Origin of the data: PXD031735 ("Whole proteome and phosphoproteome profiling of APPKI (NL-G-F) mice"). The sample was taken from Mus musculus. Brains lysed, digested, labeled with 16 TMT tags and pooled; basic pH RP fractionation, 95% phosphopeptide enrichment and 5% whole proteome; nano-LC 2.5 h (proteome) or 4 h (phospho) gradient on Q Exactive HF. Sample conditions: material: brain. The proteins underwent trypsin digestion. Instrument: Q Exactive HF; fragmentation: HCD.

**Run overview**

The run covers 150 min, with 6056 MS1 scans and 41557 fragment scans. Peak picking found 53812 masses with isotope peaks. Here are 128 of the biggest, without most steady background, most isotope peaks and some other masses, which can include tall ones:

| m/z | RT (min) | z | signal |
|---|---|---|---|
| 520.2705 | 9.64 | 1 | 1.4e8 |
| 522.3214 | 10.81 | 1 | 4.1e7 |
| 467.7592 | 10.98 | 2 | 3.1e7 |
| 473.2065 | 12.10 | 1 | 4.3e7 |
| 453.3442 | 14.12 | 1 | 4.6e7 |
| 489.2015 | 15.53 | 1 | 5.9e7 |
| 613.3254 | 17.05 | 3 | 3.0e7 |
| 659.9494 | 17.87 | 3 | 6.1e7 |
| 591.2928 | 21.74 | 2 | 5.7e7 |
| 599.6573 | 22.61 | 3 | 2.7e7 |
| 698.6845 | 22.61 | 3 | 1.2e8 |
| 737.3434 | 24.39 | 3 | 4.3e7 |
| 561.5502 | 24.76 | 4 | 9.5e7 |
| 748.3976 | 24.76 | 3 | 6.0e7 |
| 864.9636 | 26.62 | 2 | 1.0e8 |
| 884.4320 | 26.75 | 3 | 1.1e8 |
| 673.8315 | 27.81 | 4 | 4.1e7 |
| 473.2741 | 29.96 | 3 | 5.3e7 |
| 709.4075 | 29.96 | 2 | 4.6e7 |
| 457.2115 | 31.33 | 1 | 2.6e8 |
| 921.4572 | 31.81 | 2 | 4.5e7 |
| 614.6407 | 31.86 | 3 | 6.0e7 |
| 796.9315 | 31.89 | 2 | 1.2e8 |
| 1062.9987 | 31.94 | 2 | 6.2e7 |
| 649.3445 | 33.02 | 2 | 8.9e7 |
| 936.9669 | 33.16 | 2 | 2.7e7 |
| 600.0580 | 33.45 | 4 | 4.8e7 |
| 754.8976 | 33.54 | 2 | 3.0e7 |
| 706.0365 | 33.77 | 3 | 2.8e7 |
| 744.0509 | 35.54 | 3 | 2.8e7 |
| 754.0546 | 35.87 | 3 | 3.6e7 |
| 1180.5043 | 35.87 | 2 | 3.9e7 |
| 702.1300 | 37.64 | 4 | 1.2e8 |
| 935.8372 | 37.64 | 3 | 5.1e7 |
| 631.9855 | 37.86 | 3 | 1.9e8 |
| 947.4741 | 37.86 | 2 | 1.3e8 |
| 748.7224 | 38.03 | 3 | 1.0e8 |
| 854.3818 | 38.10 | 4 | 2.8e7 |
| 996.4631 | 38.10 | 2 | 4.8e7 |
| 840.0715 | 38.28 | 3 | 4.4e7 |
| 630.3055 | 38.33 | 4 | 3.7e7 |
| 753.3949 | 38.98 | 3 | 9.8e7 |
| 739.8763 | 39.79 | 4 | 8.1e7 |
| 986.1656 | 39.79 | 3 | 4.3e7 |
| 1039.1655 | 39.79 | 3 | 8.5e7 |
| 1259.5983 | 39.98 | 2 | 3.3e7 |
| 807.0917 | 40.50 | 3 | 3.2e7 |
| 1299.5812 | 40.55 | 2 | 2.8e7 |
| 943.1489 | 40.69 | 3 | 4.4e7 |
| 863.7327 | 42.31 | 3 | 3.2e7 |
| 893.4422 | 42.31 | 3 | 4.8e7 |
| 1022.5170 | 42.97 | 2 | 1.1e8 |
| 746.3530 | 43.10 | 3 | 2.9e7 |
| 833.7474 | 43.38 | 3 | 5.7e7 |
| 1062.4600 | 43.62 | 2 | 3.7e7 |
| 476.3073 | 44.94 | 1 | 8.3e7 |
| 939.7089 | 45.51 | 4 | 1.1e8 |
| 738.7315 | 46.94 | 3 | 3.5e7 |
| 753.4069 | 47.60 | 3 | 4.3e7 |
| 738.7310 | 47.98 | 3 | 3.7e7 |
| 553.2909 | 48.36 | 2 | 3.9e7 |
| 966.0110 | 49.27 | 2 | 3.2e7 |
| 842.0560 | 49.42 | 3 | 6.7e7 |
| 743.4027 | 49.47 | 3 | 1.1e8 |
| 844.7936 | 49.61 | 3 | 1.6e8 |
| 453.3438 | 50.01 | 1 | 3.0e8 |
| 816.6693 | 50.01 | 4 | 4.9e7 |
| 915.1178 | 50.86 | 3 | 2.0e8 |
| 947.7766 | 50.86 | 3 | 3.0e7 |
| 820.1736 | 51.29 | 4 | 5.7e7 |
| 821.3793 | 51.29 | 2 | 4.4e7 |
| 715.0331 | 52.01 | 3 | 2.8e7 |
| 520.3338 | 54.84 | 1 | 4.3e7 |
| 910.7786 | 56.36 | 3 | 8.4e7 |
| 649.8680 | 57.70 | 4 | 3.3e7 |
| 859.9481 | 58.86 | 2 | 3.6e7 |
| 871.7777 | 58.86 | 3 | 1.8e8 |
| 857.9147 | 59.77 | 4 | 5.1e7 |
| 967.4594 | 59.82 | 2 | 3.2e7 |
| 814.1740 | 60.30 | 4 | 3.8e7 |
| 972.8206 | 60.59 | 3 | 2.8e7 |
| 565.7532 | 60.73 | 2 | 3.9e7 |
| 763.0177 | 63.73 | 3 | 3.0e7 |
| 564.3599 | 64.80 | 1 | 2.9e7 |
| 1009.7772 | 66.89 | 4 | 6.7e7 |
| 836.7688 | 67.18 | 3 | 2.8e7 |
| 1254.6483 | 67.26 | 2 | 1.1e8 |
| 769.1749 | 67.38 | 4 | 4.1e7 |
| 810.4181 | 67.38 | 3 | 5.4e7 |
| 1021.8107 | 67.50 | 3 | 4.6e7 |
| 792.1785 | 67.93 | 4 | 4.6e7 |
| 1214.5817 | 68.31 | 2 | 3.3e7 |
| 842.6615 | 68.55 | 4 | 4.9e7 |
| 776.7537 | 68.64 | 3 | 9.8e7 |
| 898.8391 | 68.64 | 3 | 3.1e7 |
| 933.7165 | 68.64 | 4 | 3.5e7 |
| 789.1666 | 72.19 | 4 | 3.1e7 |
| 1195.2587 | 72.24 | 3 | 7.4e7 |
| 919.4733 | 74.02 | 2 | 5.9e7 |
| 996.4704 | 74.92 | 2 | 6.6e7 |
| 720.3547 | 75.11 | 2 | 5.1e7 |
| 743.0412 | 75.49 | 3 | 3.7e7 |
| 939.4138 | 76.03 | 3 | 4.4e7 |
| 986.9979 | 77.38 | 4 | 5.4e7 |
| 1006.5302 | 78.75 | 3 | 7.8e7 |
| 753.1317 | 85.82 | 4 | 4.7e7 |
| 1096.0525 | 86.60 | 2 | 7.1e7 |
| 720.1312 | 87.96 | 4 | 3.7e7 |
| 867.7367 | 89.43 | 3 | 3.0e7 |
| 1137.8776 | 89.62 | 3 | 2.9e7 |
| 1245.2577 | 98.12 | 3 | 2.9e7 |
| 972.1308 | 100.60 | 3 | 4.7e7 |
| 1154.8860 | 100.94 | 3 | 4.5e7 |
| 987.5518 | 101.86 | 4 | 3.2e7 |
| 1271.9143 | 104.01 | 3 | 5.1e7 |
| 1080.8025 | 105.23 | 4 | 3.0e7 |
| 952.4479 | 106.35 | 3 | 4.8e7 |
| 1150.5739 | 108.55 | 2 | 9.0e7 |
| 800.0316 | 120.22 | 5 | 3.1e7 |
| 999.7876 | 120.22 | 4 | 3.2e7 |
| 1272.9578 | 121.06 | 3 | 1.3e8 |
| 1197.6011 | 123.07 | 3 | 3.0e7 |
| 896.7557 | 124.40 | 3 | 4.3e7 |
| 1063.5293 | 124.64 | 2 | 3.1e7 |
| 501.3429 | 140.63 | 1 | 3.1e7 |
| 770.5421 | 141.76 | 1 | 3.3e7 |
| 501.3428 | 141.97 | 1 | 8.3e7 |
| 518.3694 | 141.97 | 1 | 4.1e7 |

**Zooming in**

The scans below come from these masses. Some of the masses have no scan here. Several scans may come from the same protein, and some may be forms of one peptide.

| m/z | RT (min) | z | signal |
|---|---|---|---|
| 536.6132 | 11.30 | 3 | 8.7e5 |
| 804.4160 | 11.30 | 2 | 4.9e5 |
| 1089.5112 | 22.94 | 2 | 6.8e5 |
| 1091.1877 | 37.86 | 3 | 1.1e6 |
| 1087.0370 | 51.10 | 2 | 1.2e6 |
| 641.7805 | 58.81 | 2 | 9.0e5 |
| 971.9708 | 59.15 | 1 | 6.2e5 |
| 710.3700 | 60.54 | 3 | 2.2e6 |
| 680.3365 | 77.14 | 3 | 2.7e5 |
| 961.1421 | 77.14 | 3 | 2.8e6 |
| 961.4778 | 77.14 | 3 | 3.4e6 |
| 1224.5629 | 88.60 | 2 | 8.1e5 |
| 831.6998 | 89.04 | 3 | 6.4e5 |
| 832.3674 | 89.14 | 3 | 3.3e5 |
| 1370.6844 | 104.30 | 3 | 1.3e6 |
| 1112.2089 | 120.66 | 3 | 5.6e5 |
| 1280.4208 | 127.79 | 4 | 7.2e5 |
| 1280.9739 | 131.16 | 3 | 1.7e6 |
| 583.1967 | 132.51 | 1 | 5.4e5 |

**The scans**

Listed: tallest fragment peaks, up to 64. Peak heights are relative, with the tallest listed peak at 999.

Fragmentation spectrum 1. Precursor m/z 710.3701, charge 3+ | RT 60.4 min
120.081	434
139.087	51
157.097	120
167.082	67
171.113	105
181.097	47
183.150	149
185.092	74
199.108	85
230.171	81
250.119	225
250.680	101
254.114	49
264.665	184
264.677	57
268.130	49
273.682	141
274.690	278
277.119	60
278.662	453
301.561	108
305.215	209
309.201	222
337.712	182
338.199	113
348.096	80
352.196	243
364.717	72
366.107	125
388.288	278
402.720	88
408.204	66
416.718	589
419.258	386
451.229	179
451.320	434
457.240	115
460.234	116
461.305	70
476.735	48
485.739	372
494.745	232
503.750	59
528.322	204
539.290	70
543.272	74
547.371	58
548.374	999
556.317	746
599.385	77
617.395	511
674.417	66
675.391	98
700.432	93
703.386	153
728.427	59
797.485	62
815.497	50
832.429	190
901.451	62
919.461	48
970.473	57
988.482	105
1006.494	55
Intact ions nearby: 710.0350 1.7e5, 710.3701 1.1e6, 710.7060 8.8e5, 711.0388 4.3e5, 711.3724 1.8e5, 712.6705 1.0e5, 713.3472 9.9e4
Interpretation: [TMTpro]-NHFESSPLPTS[Phospho]PK[TMTpro] 0.98
Source protein: Potassium voltage-gated channel subfamily B member 1 (Kcnb1, Q03717)
Ion assignments:
ion	m/z
imm. F	120.081
SP-CO internal	157.097
SP-H2O internal	167.082
PT-CO internal	171.113
PT-H2O internal	181.097
SP internal	185.092
PT internal	199.108
y2^2	274.690
FE internal	277.119
b2^2	278.662
tag ion	305.215
y3-H3PO4^2	309.201
PTS[Phospho]-H2O internal	348.096
b3^2	352.196
PTS[Phospho] internal	366.107
b4-NH3^2	408.204
b4^2	416.718
b1	419.258
b5-H2O^2	451.229
y1	451.320
y5^2	457.240
b5^2	460.234
b6-H2O^2	494.745
b6^2	503.750
a2	528.322
b2-NH3	539.290
b7-H2O^2	543.272
y2	548.374
b2	556.317
y3-H3PO4	617.395
a3	675.391
b3	703.386
y5-H3PO4	815.497
b4	832.429
b5-H2O	901.451
b5	919.461
b6-H2O	988.482
b6	1006.494

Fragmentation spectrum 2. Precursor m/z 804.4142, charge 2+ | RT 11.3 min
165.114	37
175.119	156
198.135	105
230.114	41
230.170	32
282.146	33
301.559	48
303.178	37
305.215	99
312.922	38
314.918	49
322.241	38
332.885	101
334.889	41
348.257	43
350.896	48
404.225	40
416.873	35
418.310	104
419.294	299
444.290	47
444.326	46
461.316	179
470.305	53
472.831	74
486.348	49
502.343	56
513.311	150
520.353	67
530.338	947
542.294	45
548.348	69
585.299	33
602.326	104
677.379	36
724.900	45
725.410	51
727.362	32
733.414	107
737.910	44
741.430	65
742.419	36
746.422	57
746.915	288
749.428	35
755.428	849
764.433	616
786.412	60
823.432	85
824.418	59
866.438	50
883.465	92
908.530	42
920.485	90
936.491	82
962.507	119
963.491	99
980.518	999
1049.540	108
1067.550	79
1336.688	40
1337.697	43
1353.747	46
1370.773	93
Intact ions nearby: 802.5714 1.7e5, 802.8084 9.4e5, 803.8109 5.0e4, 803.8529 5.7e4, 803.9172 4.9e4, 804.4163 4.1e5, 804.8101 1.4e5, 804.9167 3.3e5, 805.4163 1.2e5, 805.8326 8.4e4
Interpretation: [TMTpro]-RS[Phospho]PPPSPTTQR 0.99
Source protein: Dynamin-3 (Dnm3, Q8BZ98)
Ion assignments:
ion	m/z
y1	175.119
TQ internal	230.114
PPS internal	282.146
y2	303.178
tag ion	305.215
y3	404.225
b1	461.316
b2-H3PO4	530.338
y5-NH3	585.299
y5	602.326
precursor-H3PO4^2	755.428
y7	786.412
y8-NH3	866.438
y8	883.465
b6-H3PO4	908.530
y9-H2O	962.507
y9-NH3	963.491
y9	980.518
y10-H3PO4	1049.540

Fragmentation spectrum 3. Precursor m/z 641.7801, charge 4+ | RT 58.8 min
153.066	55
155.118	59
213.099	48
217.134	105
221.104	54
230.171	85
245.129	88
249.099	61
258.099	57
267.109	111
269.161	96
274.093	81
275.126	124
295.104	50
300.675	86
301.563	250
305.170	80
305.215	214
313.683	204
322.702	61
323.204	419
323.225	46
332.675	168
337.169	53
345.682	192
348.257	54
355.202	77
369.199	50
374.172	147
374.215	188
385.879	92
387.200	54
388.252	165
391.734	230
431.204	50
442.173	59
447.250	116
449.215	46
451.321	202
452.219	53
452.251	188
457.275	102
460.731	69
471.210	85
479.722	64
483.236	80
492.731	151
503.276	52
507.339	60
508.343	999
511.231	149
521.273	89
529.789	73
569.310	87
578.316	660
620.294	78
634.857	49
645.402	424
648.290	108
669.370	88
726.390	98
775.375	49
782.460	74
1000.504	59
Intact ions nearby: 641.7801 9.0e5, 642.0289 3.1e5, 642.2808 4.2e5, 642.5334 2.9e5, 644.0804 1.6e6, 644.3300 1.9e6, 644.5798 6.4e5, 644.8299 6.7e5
Interpretation: [TMTpro]-M[Oxidation]S[Phospho]T[Phospho]SQNS[Phospho]IPFEHHGK[TMTpro] 0.40; [TMTpro]-M[Oxidation]S[Phospho]TS[Phospho]QNS[Phospho]IPFEHHGK[TMTpro] 0.40; [TMTpro]-M[Oxidation]ST[Phospho]S[Phospho]QNS[Phospho]IPFEHHGK[TMTpro] 0.15
Positional isomers that this scan does not fully resolve.
Source protein: Isoform 2 of Casein kinase I isoform delta (Csnk1d, Q9DC28-2)
Ion assignments (best match):
ion	m/z
PF-CO internal	217.134
PF internal	245.129
EH-H2O internal	249.099
EH internal	267.109
HH internal	275.126
tag ion	305.215
y3^2	323.204
PFE internal	374.172
y7^3	385.879
y4^2	391.734
y5-H2O^2	447.250
y1	451.321
b1	452.251
y2	508.343
PFEH internal	511.231
b2-H3PO4	521.273
y6^2	529.789
y7-H2O^2	569.310
y7^2	578.316
y8^2	634.857
y3	645.402
PFEHH internal	648.290
y9-H3PO4^2	669.370
y10-H3PO4^2	726.390
y10^2	775.375
y4	782.460

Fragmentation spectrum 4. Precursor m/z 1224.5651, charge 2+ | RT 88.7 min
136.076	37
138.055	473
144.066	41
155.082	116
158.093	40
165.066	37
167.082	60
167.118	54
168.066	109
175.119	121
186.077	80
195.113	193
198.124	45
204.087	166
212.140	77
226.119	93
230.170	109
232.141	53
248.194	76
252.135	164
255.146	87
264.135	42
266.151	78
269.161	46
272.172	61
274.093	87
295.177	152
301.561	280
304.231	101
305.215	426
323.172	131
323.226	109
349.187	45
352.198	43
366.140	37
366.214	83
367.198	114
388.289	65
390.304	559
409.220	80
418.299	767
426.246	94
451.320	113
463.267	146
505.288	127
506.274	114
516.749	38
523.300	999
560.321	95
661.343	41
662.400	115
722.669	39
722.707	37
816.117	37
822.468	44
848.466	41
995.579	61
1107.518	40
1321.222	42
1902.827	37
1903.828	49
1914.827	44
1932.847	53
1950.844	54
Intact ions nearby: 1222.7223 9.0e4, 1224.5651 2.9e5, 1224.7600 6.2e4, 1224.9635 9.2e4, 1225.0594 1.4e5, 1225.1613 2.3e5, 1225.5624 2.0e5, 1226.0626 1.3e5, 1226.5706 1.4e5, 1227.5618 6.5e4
Interpretation: [+304.2071]-LPSYGLC[+58.0055]ESGNTSSS[+79.9663]PPGPR 0.65; [+304.2071]-LPSYGLC[+58.0055]ES[+79.9663]GNTSSSPPGPR 0.05; [+304.2071]-LPSYGLC[+58.0055]ESGNTS[+79.9663]SSPPGPR 0.05; [+304.2071]-LPSYGLC[+58.0055]ESGNTSS[+79.9663]SPPGPR 0.05
Positional isomers that this scan does not fully resolve.
Source protein: Calcium-binding and coiled-coil domain-containing protein 1 (Calcoco1, Q8CGU1)
Ion assignments (best match):
ion	m/z
imm. Y	136.076
y1-NH3	158.093
y1	175.119
PPG internal	252.135
y2-NH3	255.146
y2	272.172
tag ion	305.215
PPGP internal	349.187
a1	390.304
y4-NH3	409.220
b1	418.299
y4	426.246
y5-NH3	506.274
y5	523.300
b5	822.468
y19-H3PO4	1932.847

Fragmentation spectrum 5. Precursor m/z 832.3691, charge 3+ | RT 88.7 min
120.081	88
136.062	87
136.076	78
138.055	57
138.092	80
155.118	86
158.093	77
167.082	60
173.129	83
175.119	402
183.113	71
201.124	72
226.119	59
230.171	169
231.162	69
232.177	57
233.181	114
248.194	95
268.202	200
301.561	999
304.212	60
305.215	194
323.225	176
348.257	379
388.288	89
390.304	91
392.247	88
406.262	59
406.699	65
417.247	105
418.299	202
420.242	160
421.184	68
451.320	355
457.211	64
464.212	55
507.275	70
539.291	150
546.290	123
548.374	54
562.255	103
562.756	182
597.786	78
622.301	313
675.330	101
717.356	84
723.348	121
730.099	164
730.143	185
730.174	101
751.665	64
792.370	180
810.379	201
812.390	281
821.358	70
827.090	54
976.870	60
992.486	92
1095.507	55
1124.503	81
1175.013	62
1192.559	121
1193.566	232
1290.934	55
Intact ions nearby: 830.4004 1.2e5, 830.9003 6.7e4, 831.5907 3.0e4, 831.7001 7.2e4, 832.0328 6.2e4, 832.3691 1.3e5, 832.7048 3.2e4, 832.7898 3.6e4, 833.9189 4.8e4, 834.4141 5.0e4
Interpretation: [TMTpro]-DSDTSIS[Phospho]IPS[Phospho]VDHEELER selected as M+2 0.60; [TMTpro]-DSDTS[Phospho]ISIPS[Phospho]VDHEELER selected as M+2 0.40
Positional isomers that this scan does not fully resolve.
Source protein: Isoform 12 of Potassium voltage-gated channel subfamily KQT member 2 (Kcnq2, Q9Z351-12) (or a close relative)
Ion assignments (best match):
ion	m/z
y1-NH3	158.093
y1	175.119
tag ion	305.215
a1	392.247
y6^2	406.699
y3	417.247
b1	420.242
y7^2	464.212
b2	507.275
y4	546.290
b3	622.301
y5	675.330
b4	723.348
b5-H2O	792.370
b5	810.379
y6	812.390
b7-H3PO4	992.486
y9-H3PO4	1095.507
y10-H3PO4	1192.559
y10-H3PO4 iso1	1193.566

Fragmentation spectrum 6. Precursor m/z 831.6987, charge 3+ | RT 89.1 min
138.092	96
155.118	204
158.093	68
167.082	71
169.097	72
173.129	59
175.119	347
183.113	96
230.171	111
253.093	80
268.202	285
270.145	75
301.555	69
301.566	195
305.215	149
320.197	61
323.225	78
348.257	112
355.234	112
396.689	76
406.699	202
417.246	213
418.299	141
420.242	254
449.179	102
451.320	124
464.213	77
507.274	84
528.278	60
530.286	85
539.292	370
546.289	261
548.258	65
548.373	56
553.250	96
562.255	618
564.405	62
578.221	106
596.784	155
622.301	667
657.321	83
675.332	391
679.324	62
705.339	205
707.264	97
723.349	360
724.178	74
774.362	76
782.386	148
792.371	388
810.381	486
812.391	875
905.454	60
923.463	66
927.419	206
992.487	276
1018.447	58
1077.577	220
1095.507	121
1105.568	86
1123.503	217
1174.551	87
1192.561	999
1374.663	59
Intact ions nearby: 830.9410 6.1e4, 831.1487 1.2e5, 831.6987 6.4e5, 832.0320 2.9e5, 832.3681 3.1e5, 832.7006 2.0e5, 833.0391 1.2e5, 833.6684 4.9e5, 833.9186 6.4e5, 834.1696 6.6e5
Interpretation: [TMTpro]-DSDTSIS[Phospho]IPS[Phospho]VDHEELER 0.80; [TMTpro]-DSDTS[Phospho]ISIPS[Phospho]VDHEELER 0.20
Positional isomers that this scan does not fully resolve.
Source protein: Isoform 12 of Potassium voltage-gated channel subfamily KQT member 2 (Kcnq2, Q9Z351-12) (or a close relative)
Ion assignments (best match):
ion	m/z
y1-NH3	158.093
y1	175.119
DH internal	253.093
tag ion	305.215
y6^2	406.699
y3	417.246
b1	420.242
y7^2	464.213
b2	507.274
y4-H2O	528.278
y4	546.289
y9-H3PO4^2	548.258
y10-H3PO4^2	596.784
b3	622.301
y5-H2O	657.321
y5	675.332
b4-H2O	705.339
b4	723.349
a5	782.386
b5-H2O	792.371
b5	810.381
y6	812.391
b6-H2O	905.454
b6	923.463
y7	927.419
b7-H3PO4	992.487
y9-H3PO4	1095.507
b8-H3PO4	1105.568
y10-H3PO4	1192.561

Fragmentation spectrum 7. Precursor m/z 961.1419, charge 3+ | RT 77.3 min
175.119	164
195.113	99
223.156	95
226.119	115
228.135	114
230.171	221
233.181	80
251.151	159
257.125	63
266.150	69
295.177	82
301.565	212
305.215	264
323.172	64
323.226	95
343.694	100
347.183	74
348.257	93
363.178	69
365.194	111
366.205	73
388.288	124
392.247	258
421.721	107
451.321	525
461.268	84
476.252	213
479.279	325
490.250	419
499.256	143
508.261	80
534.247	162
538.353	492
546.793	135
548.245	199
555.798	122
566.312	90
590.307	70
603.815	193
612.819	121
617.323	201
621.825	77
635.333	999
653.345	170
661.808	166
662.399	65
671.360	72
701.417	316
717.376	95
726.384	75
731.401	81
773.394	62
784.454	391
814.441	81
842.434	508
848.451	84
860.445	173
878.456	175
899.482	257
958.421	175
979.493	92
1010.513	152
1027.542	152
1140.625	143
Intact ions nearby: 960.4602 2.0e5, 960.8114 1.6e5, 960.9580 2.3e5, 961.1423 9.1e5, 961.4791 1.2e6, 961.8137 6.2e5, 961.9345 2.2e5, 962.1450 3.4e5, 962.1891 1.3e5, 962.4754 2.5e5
Interpretation: [TMTpro]-SSSS[Phospho]PQHLNVQQLQDM[Oxidation]YSK[TMTpro] 0.98
Source protein: Potassium voltage-gated channel subfamily B member 1 (Kcnb1, Q03717)
Ion assignments:
ion	m/z
tag ion	305.215
PQH internal	363.178
HLN internal	365.194
b1	392.247
y1	451.321
b2-H2O	461.268
b2	479.279
b7-H3PO4^2	499.256
y2	538.353
b7^2	548.245
b8-H3PO4^2	555.798
b3	566.312
PQHLN internal	590.307
b9-H3PO4^2	612.819
b4-H3PO4	635.333
b9^2	661.808
y3	701.417
b11-H3PO4^2	726.384
y4-CH4SO	784.454
y4	848.451
b6-H3PO4	860.445
y5-CH4SO	899.482
b6	958.421
y6-CH4SO	1027.542
y7-CH4SO	1140.625

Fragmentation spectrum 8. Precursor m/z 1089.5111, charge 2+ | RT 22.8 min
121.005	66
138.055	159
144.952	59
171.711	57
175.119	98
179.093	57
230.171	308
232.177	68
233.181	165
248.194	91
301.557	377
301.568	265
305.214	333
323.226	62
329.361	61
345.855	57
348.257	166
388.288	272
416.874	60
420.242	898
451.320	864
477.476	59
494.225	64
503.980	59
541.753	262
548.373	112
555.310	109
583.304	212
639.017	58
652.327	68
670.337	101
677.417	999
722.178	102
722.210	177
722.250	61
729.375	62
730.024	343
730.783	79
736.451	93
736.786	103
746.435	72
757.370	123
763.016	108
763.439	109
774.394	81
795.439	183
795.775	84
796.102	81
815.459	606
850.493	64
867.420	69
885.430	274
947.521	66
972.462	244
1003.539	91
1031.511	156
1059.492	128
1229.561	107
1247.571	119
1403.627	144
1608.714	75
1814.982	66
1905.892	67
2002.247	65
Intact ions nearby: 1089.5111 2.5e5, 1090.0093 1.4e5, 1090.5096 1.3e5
Interpretation: [TMTpro]-DYSSQSSTSSS[Phospho]PEK[TMTpro] 0.95
Source protein: 480-kDa ankyrinG (Ank3, W6PPR4)
Ion assignments:
ion	m/z
tag ion	305.214
b1	420.242
y1	451.320
a2	555.310
b2	583.304
b3-H2O	652.327
b3	670.337
y3	677.417
a4	729.375
y4-H3PO4	746.435
b4	757.370
b5-H2O	867.420
b5	885.430
b6	972.462
b7	1059.492
b9-H2O	1229.561
b9	1247.571
b11-H3PO4	1403.627

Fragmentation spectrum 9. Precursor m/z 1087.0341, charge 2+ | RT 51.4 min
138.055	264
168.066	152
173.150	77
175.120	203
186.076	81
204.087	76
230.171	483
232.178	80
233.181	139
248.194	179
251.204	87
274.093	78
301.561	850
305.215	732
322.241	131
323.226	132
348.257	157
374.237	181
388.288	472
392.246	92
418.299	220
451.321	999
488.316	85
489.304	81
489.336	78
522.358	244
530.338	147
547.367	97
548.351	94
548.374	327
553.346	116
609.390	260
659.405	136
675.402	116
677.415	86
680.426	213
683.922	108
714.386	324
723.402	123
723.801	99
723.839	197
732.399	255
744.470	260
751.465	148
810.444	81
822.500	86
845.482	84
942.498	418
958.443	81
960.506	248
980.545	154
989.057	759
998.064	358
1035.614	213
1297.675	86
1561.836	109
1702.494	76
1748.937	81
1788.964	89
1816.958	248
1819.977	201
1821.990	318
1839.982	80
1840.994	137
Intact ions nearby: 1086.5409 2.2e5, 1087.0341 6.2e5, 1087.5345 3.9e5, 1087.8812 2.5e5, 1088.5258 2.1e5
Interpretation: [TMTpro]-S[Phospho]RS[Phospho]DIDVNAAASAK[TMTpro] 0.99
Source protein: CLIP-associating protein 1 (Clasp1, A0A087WQ31)
Ion assignments:
ion	m/z
tag ion	305.215
y1	451.321
y2	522.358
b2-H3PO4	530.338
y3	609.390
y4	680.426
y5	751.465
y6	822.500
y8	1035.614

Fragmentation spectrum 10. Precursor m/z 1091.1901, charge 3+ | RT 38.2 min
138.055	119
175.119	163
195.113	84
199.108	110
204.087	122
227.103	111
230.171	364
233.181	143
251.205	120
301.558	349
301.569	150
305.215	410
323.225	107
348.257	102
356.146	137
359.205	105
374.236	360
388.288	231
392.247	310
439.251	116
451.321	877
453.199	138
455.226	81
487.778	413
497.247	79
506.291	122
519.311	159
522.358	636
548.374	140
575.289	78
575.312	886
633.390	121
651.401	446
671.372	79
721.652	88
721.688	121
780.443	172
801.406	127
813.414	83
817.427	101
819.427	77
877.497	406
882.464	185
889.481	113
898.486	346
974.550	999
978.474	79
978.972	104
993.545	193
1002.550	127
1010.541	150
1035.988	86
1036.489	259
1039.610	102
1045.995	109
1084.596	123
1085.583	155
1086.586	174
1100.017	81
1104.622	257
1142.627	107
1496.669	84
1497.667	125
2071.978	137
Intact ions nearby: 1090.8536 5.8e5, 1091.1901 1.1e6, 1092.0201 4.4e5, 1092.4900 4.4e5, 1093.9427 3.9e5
Interpretation: [TMTpro]-SNS[Phospho]PENRVPTQQSEDDQPPEEAK[TMTpro] selected as M+1 0.95
Source protein: 480-kDa ankyrinG (Ank3, W6PPR4)
Ion assignments:
ion	m/z
PP internal	195.113
PT internal	199.108
PE internal	227.103
tag ion	305.215
PEE internal	356.146
b1	392.247
y5^2	439.251
y1	451.321
PPEE internal	453.199
PTQQ internal	455.226
y6^2	487.778
PENR internal	497.247
b2	506.291
y2	522.358
b3-H3PO4	575.312
y3-H2O	633.390
y3	651.401
y4	780.443
b5-H3PO4	801.406
y5	877.497
y6	974.550
b15-H3PO4^2	978.474
b15-H3PO4^2 iso1	978.972
b16-H3PO4^2	1035.988
b16-H3PO4^2 iso1	1036.489
y7-H2O	1084.596
y7-NH3	1085.583
y7-NH3 iso1	1086.586
b17-H3PO4^2	1100.017

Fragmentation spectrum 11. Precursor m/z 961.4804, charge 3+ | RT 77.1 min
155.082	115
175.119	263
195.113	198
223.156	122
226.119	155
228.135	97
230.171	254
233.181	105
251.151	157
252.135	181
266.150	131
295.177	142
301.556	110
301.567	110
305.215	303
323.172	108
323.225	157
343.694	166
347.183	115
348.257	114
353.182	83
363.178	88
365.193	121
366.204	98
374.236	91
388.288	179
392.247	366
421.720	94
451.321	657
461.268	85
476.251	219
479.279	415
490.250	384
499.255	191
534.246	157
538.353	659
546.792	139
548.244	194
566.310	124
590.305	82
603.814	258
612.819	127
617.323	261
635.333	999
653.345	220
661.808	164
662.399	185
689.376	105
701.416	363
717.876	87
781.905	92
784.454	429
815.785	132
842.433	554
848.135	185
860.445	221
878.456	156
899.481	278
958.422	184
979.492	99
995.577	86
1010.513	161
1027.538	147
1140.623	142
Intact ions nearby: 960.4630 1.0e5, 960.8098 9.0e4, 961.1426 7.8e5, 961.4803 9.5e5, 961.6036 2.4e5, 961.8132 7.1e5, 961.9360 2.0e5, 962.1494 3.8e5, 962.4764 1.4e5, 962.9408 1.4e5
Interpretation: [TMTpro]-SSSS[Phospho]PQHLNVQQLQDM[Oxidation]YSK[TMTpro] selected as M+1 0.70
Source protein: Potassium voltage-gated channel subfamily B member 1 (Kcnb1, Q03717), if the peptide is right
Ion assignments:
ion	m/z
tag ion	305.215
PQH internal	363.178
HLN internal	365.193
b1	392.247
y1	451.321
b2-H2O	461.268
b2	479.279
b7-H3PO4^2	499.255
y2	538.353
b7^2	548.244
b3	566.310
PQHLN internal	590.305
b9-H3PO4^2	612.819
b4-H3PO4	635.333
b9^2	661.808
PQHLNV internal	689.376
y3	701.416
y4-CH4SO	784.454
b6-H3PO4	860.445
y5-CH4SO	899.481
b6	958.422
y6-CH4SO	1027.538
y7-CH4SO	1140.623

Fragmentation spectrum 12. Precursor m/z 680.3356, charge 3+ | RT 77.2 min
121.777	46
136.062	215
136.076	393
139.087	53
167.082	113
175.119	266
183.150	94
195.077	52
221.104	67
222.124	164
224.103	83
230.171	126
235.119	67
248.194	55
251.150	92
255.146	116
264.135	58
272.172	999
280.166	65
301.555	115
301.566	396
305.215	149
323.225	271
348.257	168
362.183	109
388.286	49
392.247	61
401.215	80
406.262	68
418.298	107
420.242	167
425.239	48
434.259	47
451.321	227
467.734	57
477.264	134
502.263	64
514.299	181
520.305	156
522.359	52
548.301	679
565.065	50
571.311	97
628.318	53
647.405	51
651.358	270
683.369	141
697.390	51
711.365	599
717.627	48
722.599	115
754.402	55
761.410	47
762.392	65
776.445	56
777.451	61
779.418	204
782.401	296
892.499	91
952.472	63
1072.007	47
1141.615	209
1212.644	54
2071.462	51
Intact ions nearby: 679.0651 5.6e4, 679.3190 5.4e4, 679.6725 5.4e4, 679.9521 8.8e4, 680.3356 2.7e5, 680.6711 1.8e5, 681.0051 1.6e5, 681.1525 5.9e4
Interpretation: [TMTpro]-DGAYATS[Phospho]PLQHLEPR 0.85; [TMTpro]-DGAYAT[Phospho]SPLQHLEPR 0.15
Positional isomers that this scan does not fully resolve.
Source protein: RIKEN cDNA B630019K06 gene (B630019K06Rik, Q7TNS5)
Ion assignments (best match):
ion	m/z
imm. Y	136.076
y1	175.119
HL internal	251.150
y2-NH3	255.146
y2	272.172
tag ion	305.215
a1	392.247
y3	401.215
b1	420.242
b2	477.264
y4	514.299
a3	520.305
b3	548.301
y5	651.358
a4	683.369
b4	711.365
a5	754.402
y6-H2O	761.410
y6-NH3	762.392
y6	779.418
b5	782.401
y7	892.499
b7-H3PO4	952.472

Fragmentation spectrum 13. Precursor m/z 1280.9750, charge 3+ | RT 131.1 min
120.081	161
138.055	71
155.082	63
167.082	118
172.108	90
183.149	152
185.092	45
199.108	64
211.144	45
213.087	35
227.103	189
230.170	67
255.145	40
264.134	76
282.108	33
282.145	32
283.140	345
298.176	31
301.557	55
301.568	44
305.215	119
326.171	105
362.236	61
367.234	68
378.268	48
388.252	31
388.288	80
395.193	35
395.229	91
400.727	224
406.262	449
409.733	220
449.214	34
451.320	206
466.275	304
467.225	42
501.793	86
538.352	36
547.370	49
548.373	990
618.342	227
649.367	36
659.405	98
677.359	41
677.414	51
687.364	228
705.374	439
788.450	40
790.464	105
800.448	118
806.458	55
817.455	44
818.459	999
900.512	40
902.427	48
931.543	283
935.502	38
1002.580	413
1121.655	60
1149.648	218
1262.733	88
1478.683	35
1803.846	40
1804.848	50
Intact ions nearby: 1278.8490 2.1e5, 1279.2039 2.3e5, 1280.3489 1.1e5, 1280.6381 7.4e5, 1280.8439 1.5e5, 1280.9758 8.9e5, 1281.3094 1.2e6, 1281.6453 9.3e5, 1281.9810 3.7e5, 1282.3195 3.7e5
Interpretation: [TMTpro]-TPDSLIAFIPGQPSPIPEVSEES[Phospho]EEEEPK[TMTpro] selected as M+1 0.60; [TMTpro]-TPDSLIAFIPGQPSPIPEVS[Phospho]EESEEEEPK[TMTpro] selected as M+1 0.35
Positional isomers that this scan does not fully resolve.
Source protein: 480-kDa ankyrinG (Ank3, W6PPR4)
Ion assignments (best match):
ion	m/z
imm. F	120.081
PG internal	155.082
PS-H2O internal	167.082
IP-CO internal	183.149
PS internal	185.092
PE-CO internal	199.108
IP internal	211.144
PD internal	213.087
PE internal	227.103
PSP-H2O internal	264.134
PSP internal	282.145
PGQ internal	283.140
SPI internal	298.176
tag ion	305.215
PEV internal	326.171
a1	378.268
PSPI internal	395.229
b1	406.262
y1	451.320
PGQPS internal	467.225
y2	548.373
b3	618.342
y3-H2O	659.405
y3	677.414
b4-H2O	687.364
b4	705.374
y4-H2O	788.450
a5	790.464
b5-H2O	800.448
y4	806.458
b5	818.459
y13-H3PO4^2	902.427
b6	931.543
y5	935.502
b7	1002.580
a8	1121.655
b8	1149.648
b9	1262.733
y10-H3PO4	1478.683
y13-H3PO4	1803.846
y13-H3PO4 iso1	1804.848

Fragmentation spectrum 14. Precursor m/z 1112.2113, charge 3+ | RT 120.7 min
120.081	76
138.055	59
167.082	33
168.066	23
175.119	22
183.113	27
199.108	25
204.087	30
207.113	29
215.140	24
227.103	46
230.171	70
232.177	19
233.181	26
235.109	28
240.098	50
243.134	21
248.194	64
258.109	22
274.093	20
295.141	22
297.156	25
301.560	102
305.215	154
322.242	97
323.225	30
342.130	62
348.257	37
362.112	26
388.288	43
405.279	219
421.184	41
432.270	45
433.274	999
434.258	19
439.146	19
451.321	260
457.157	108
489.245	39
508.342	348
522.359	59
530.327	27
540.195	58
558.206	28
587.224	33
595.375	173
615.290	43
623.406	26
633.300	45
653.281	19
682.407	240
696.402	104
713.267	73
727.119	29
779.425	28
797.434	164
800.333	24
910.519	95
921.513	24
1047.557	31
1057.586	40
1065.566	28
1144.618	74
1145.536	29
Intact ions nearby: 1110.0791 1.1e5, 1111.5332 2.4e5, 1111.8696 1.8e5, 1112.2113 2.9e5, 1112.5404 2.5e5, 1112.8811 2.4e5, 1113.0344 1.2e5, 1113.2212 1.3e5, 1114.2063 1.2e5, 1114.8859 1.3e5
Interpretation: [TMTpro]-QPPS[Phospho]PQGSPEDDTLEQVSFLDSSGK[TMTpro] selected as M+1 0.90; [TMTpro]-QPPSPQGS[Phospho]PEDDTLEQVSFLDSSGK[TMTpro] selected as M+1 0.05
Positional isomers that this scan does not fully resolve.
Source protein: 480-kDa ankyrinG (Ank3, W6PPR4)
Ion assignments (best match):
ion	m/z
imm. F	120.081
PE-CO internal	199.108
SF-CO internal	207.113
TL internal	215.140
PE internal	227.103
SF internal	235.109
EQ-H2O internal	240.098
LE internal	243.134
EQ internal	258.109
tag ion	305.215
PED internal	342.130
PPS[Phospho] internal	362.112
a1	405.279
b1	433.274
y1	451.321
PEDD internal	457.157
y2	508.342
b2	530.327
PEDDT internal	558.206
PPS[Phospho]PQ internal	587.224
y3	595.375
y4	682.407
b4-H3PO4	696.402
y5-H2O	779.425
y5	797.434
y6	910.519
b6-H3PO4	921.513
y7	1057.586
b8-H3PO4	1065.566
y8	1144.618
b8-H2O	1145.536

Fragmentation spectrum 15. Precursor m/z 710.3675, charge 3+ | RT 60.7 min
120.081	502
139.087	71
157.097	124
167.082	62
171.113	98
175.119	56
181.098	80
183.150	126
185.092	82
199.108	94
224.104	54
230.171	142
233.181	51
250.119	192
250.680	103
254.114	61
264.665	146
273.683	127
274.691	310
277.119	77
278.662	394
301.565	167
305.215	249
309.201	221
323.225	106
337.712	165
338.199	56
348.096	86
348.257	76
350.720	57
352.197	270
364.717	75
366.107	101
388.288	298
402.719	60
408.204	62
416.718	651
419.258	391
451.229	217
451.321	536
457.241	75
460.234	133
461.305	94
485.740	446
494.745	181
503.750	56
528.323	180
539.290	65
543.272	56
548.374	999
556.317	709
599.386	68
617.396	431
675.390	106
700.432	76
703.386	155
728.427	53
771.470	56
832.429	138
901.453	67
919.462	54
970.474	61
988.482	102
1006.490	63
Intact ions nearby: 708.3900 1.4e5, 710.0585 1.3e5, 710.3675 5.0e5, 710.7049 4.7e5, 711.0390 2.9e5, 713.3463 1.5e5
Same precursor as scan 1 and at about the same time. Shared peaks include scan 1's b5, b5^2, b6, b6^2, y1, y2, y2^2 and y5^2.
Interpretation: [TMTpro]-NHFESSPLPTS[Phospho]PK[TMTpro] 0.98
Source protein: Potassium voltage-gated channel subfamily B member 1 (Kcnb1, Q03717)
Ion assignments:
ion	m/z
imm. F	120.081
SP-CO internal	157.097
SP-H2O internal	167.082
PT-CO internal	171.113
PT-H2O internal	181.098
SP internal	185.092
PT internal	199.108
y2^2	274.691
FE internal	277.119
b2^2	278.662
tag ion	305.215
y3-H3PO4^2	309.201
PTS[Phospho]-H2O internal	348.096
b3^2	352.197
PTS[Phospho] internal	366.107
b4-NH3^2	408.204
b4^2	416.718
b1	419.258
b5-H2O^2	451.229
y1	451.321
y5^2	457.241
b5^2	460.234
b6-H2O^2	494.745
b6^2	503.750
a2	528.323
b2-NH3	539.290
b7-H2O^2	543.272
y2	548.374
b2	556.317
y3-H3PO4	617.396
a3	675.390
b3	703.386
b4	832.429
b5-H2O	901.453
b5	919.462
b6-H2O	988.482
b6	1006.490

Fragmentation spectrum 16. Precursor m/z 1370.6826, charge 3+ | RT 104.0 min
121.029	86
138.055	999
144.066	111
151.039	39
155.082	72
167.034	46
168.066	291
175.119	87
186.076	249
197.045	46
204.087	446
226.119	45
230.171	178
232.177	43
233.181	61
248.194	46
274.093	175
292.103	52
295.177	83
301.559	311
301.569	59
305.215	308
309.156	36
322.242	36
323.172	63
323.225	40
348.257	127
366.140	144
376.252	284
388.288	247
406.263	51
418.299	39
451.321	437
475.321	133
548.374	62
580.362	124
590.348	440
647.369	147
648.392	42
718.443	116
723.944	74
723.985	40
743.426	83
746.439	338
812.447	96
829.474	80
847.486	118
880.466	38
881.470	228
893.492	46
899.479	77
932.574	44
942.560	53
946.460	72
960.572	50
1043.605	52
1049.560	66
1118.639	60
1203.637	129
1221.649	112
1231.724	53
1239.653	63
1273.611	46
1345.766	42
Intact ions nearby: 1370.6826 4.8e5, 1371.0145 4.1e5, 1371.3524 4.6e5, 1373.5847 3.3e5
Interpretation: [TMTpro]-AVDGVTLTGINQTGDQS[Phospho]GQNK[TMTpro]PGSVSS[Phospho]YEK[TMTpro] 0.45; [TMTpro]-AVDGVTLTGINQT[Phospho]GDQSGQNK[TMTpro]PGSVSS[Phospho]YEK[TMTpro] 0.40; [TMTpro]-AVDGVTLTGINQTGDQS[Phospho]GQNK[TMTpro]PGSVS[Phospho]SYEK[TMTpro] 0.05; [TMTpro]-AVDGVTLTGINQT[Phospho]GDQSGQNK[TMTpro]PGSVS[Phospho]SYEK[TMTpro] 0.05
Positional isomers that this scan does not fully resolve.
Source protein: Protein kinase C and casein kinase substrate in neurons 2 (Pacsin2, A0A2R8W6S4)
Ion assignments (best match):
ion	m/z
tag ion	305.215
a1	348.257
b1	376.252
y1	451.321
b2	475.321
y2	580.362
b3	590.348
b4	647.369
a5	718.443
y3	743.426
b5	746.439
y4-H3PO4	812.447
b6-H2O	829.474
b6	847.486
y5-H3PO4	899.479
a7	932.574
b7-H2O	942.560
b7	960.572
b8-H2O	1043.605
b9	1118.639
b10	1231.724
y9-H3PO4	1239.653
b11	1345.766

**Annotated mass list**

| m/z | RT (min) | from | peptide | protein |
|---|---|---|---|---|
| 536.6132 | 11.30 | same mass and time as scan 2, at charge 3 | [TMTpro]-RS[Phospho]PPPSPTTQR | Dnm3 |
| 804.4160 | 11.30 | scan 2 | [TMTpro]-RS[Phospho]PPPSPTTQR | Dnm3 |
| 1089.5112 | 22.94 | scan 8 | [TMTpro]-DYSSQSSTSSS[Phospho]PEK[TMTpro] | Ank3 |
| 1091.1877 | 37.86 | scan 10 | [TMTpro]-SNS[Phospho]PENRVPTQQSEDDQPPEEAK[TMTpro] selected as M+1 | Ank3 |
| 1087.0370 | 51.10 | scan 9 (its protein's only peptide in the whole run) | [TMTpro]-S[Phospho]RS[Phospho]DIDVNAAASAK[TMTpro] | Clasp1 (rests on one peptide) |
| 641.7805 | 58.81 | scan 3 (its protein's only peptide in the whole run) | [TMTpro]-M[Oxidation]S[Phospho]T[Phospho]SQNS[Phospho]IPFEHHGK[TMTpro] (site uncertain) | Csnk1d (rests on one peptide) |
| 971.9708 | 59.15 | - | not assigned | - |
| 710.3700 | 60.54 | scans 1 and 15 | [TMTpro]-NHFESSPLPTS[Phospho]PK[TMTpro] | Kcnb1 |
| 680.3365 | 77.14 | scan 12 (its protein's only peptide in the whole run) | [TMTpro]-DGAYATS[Phospho]PLQHLEPR (site uncertain) | RIKEN cDNA B630019K06 gene (Q7TNS5) (rests on one peptide) |
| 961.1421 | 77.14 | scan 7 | [TMTpro]-SSSS[Phospho]PQHLNVQQLQDM[Oxidation]YSK[TMTpro] | Kcnb1 |
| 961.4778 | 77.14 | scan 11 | [TMTpro]-SSSS[Phospho]PQHLNVQQLQDM[Oxidation]YSK[TMTpro] selected as M+1 (uncertain) | Kcnb1, if the peptide is right |
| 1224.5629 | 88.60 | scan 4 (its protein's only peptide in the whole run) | [+304.2071]-LPSYGLC[+58.0055]ESGNTSSS[+79.9663]PPGPR (site uncertain) | Calcoco1 (rests on one peptide) |
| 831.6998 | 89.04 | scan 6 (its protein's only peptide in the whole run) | [TMTpro]-DSDTSIS[Phospho]IPS[Phospho]VDHEELER (site uncertain) | Kcnq2 (or a close relative) (rests on one peptide) |
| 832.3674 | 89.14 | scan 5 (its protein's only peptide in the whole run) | [TMTpro]-DSDTSIS[Phospho]IPS[Phospho]VDHEELER selected as M+2 (site uncertain) | Kcnq2 (or a close relative) (rests on one peptide) |
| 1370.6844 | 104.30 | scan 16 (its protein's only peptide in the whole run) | [TMTpro]-AVDGVTLTGINQTGDQS[Phospho]GQNK[TMTpro]PGSVSS[Phospho]YEK[TMTpro] (site uncertain) | Pacsin2 (rests on one peptide) |
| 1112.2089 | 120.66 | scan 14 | [TMTpro]-QPPS[Phospho]PQGSPEDDTLEQVSFLDSSGK[TMTpro] selected as M+1 (site uncertain) | Ank3 |
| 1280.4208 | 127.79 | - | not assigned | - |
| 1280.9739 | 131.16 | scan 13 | [TMTpro]-TPDSLIAFIPGQPSPIPEVSEES[Phospho]EEEEPK[TMTpro] selected as M+1 (site uncertain) | Ank3 |
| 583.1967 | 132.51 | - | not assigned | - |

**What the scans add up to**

- Scans 1, 7 and 15: 2 peptides of Potassium voltage-gated channel subfamily B member 1 (Kcnb1, Q03717). These scans cover residues 517-535 and 794-806 of its 857 residues. Scan 11 may belong here too.
- Scans 8, 10, 13 and 14: 4 peptides of 480-kDa ankyrinG (Ank3, W6PPR4). These scans cover residues 2610-2623, 2660-2682, 3120-3144 and 3165-3193 of its 4332 residues.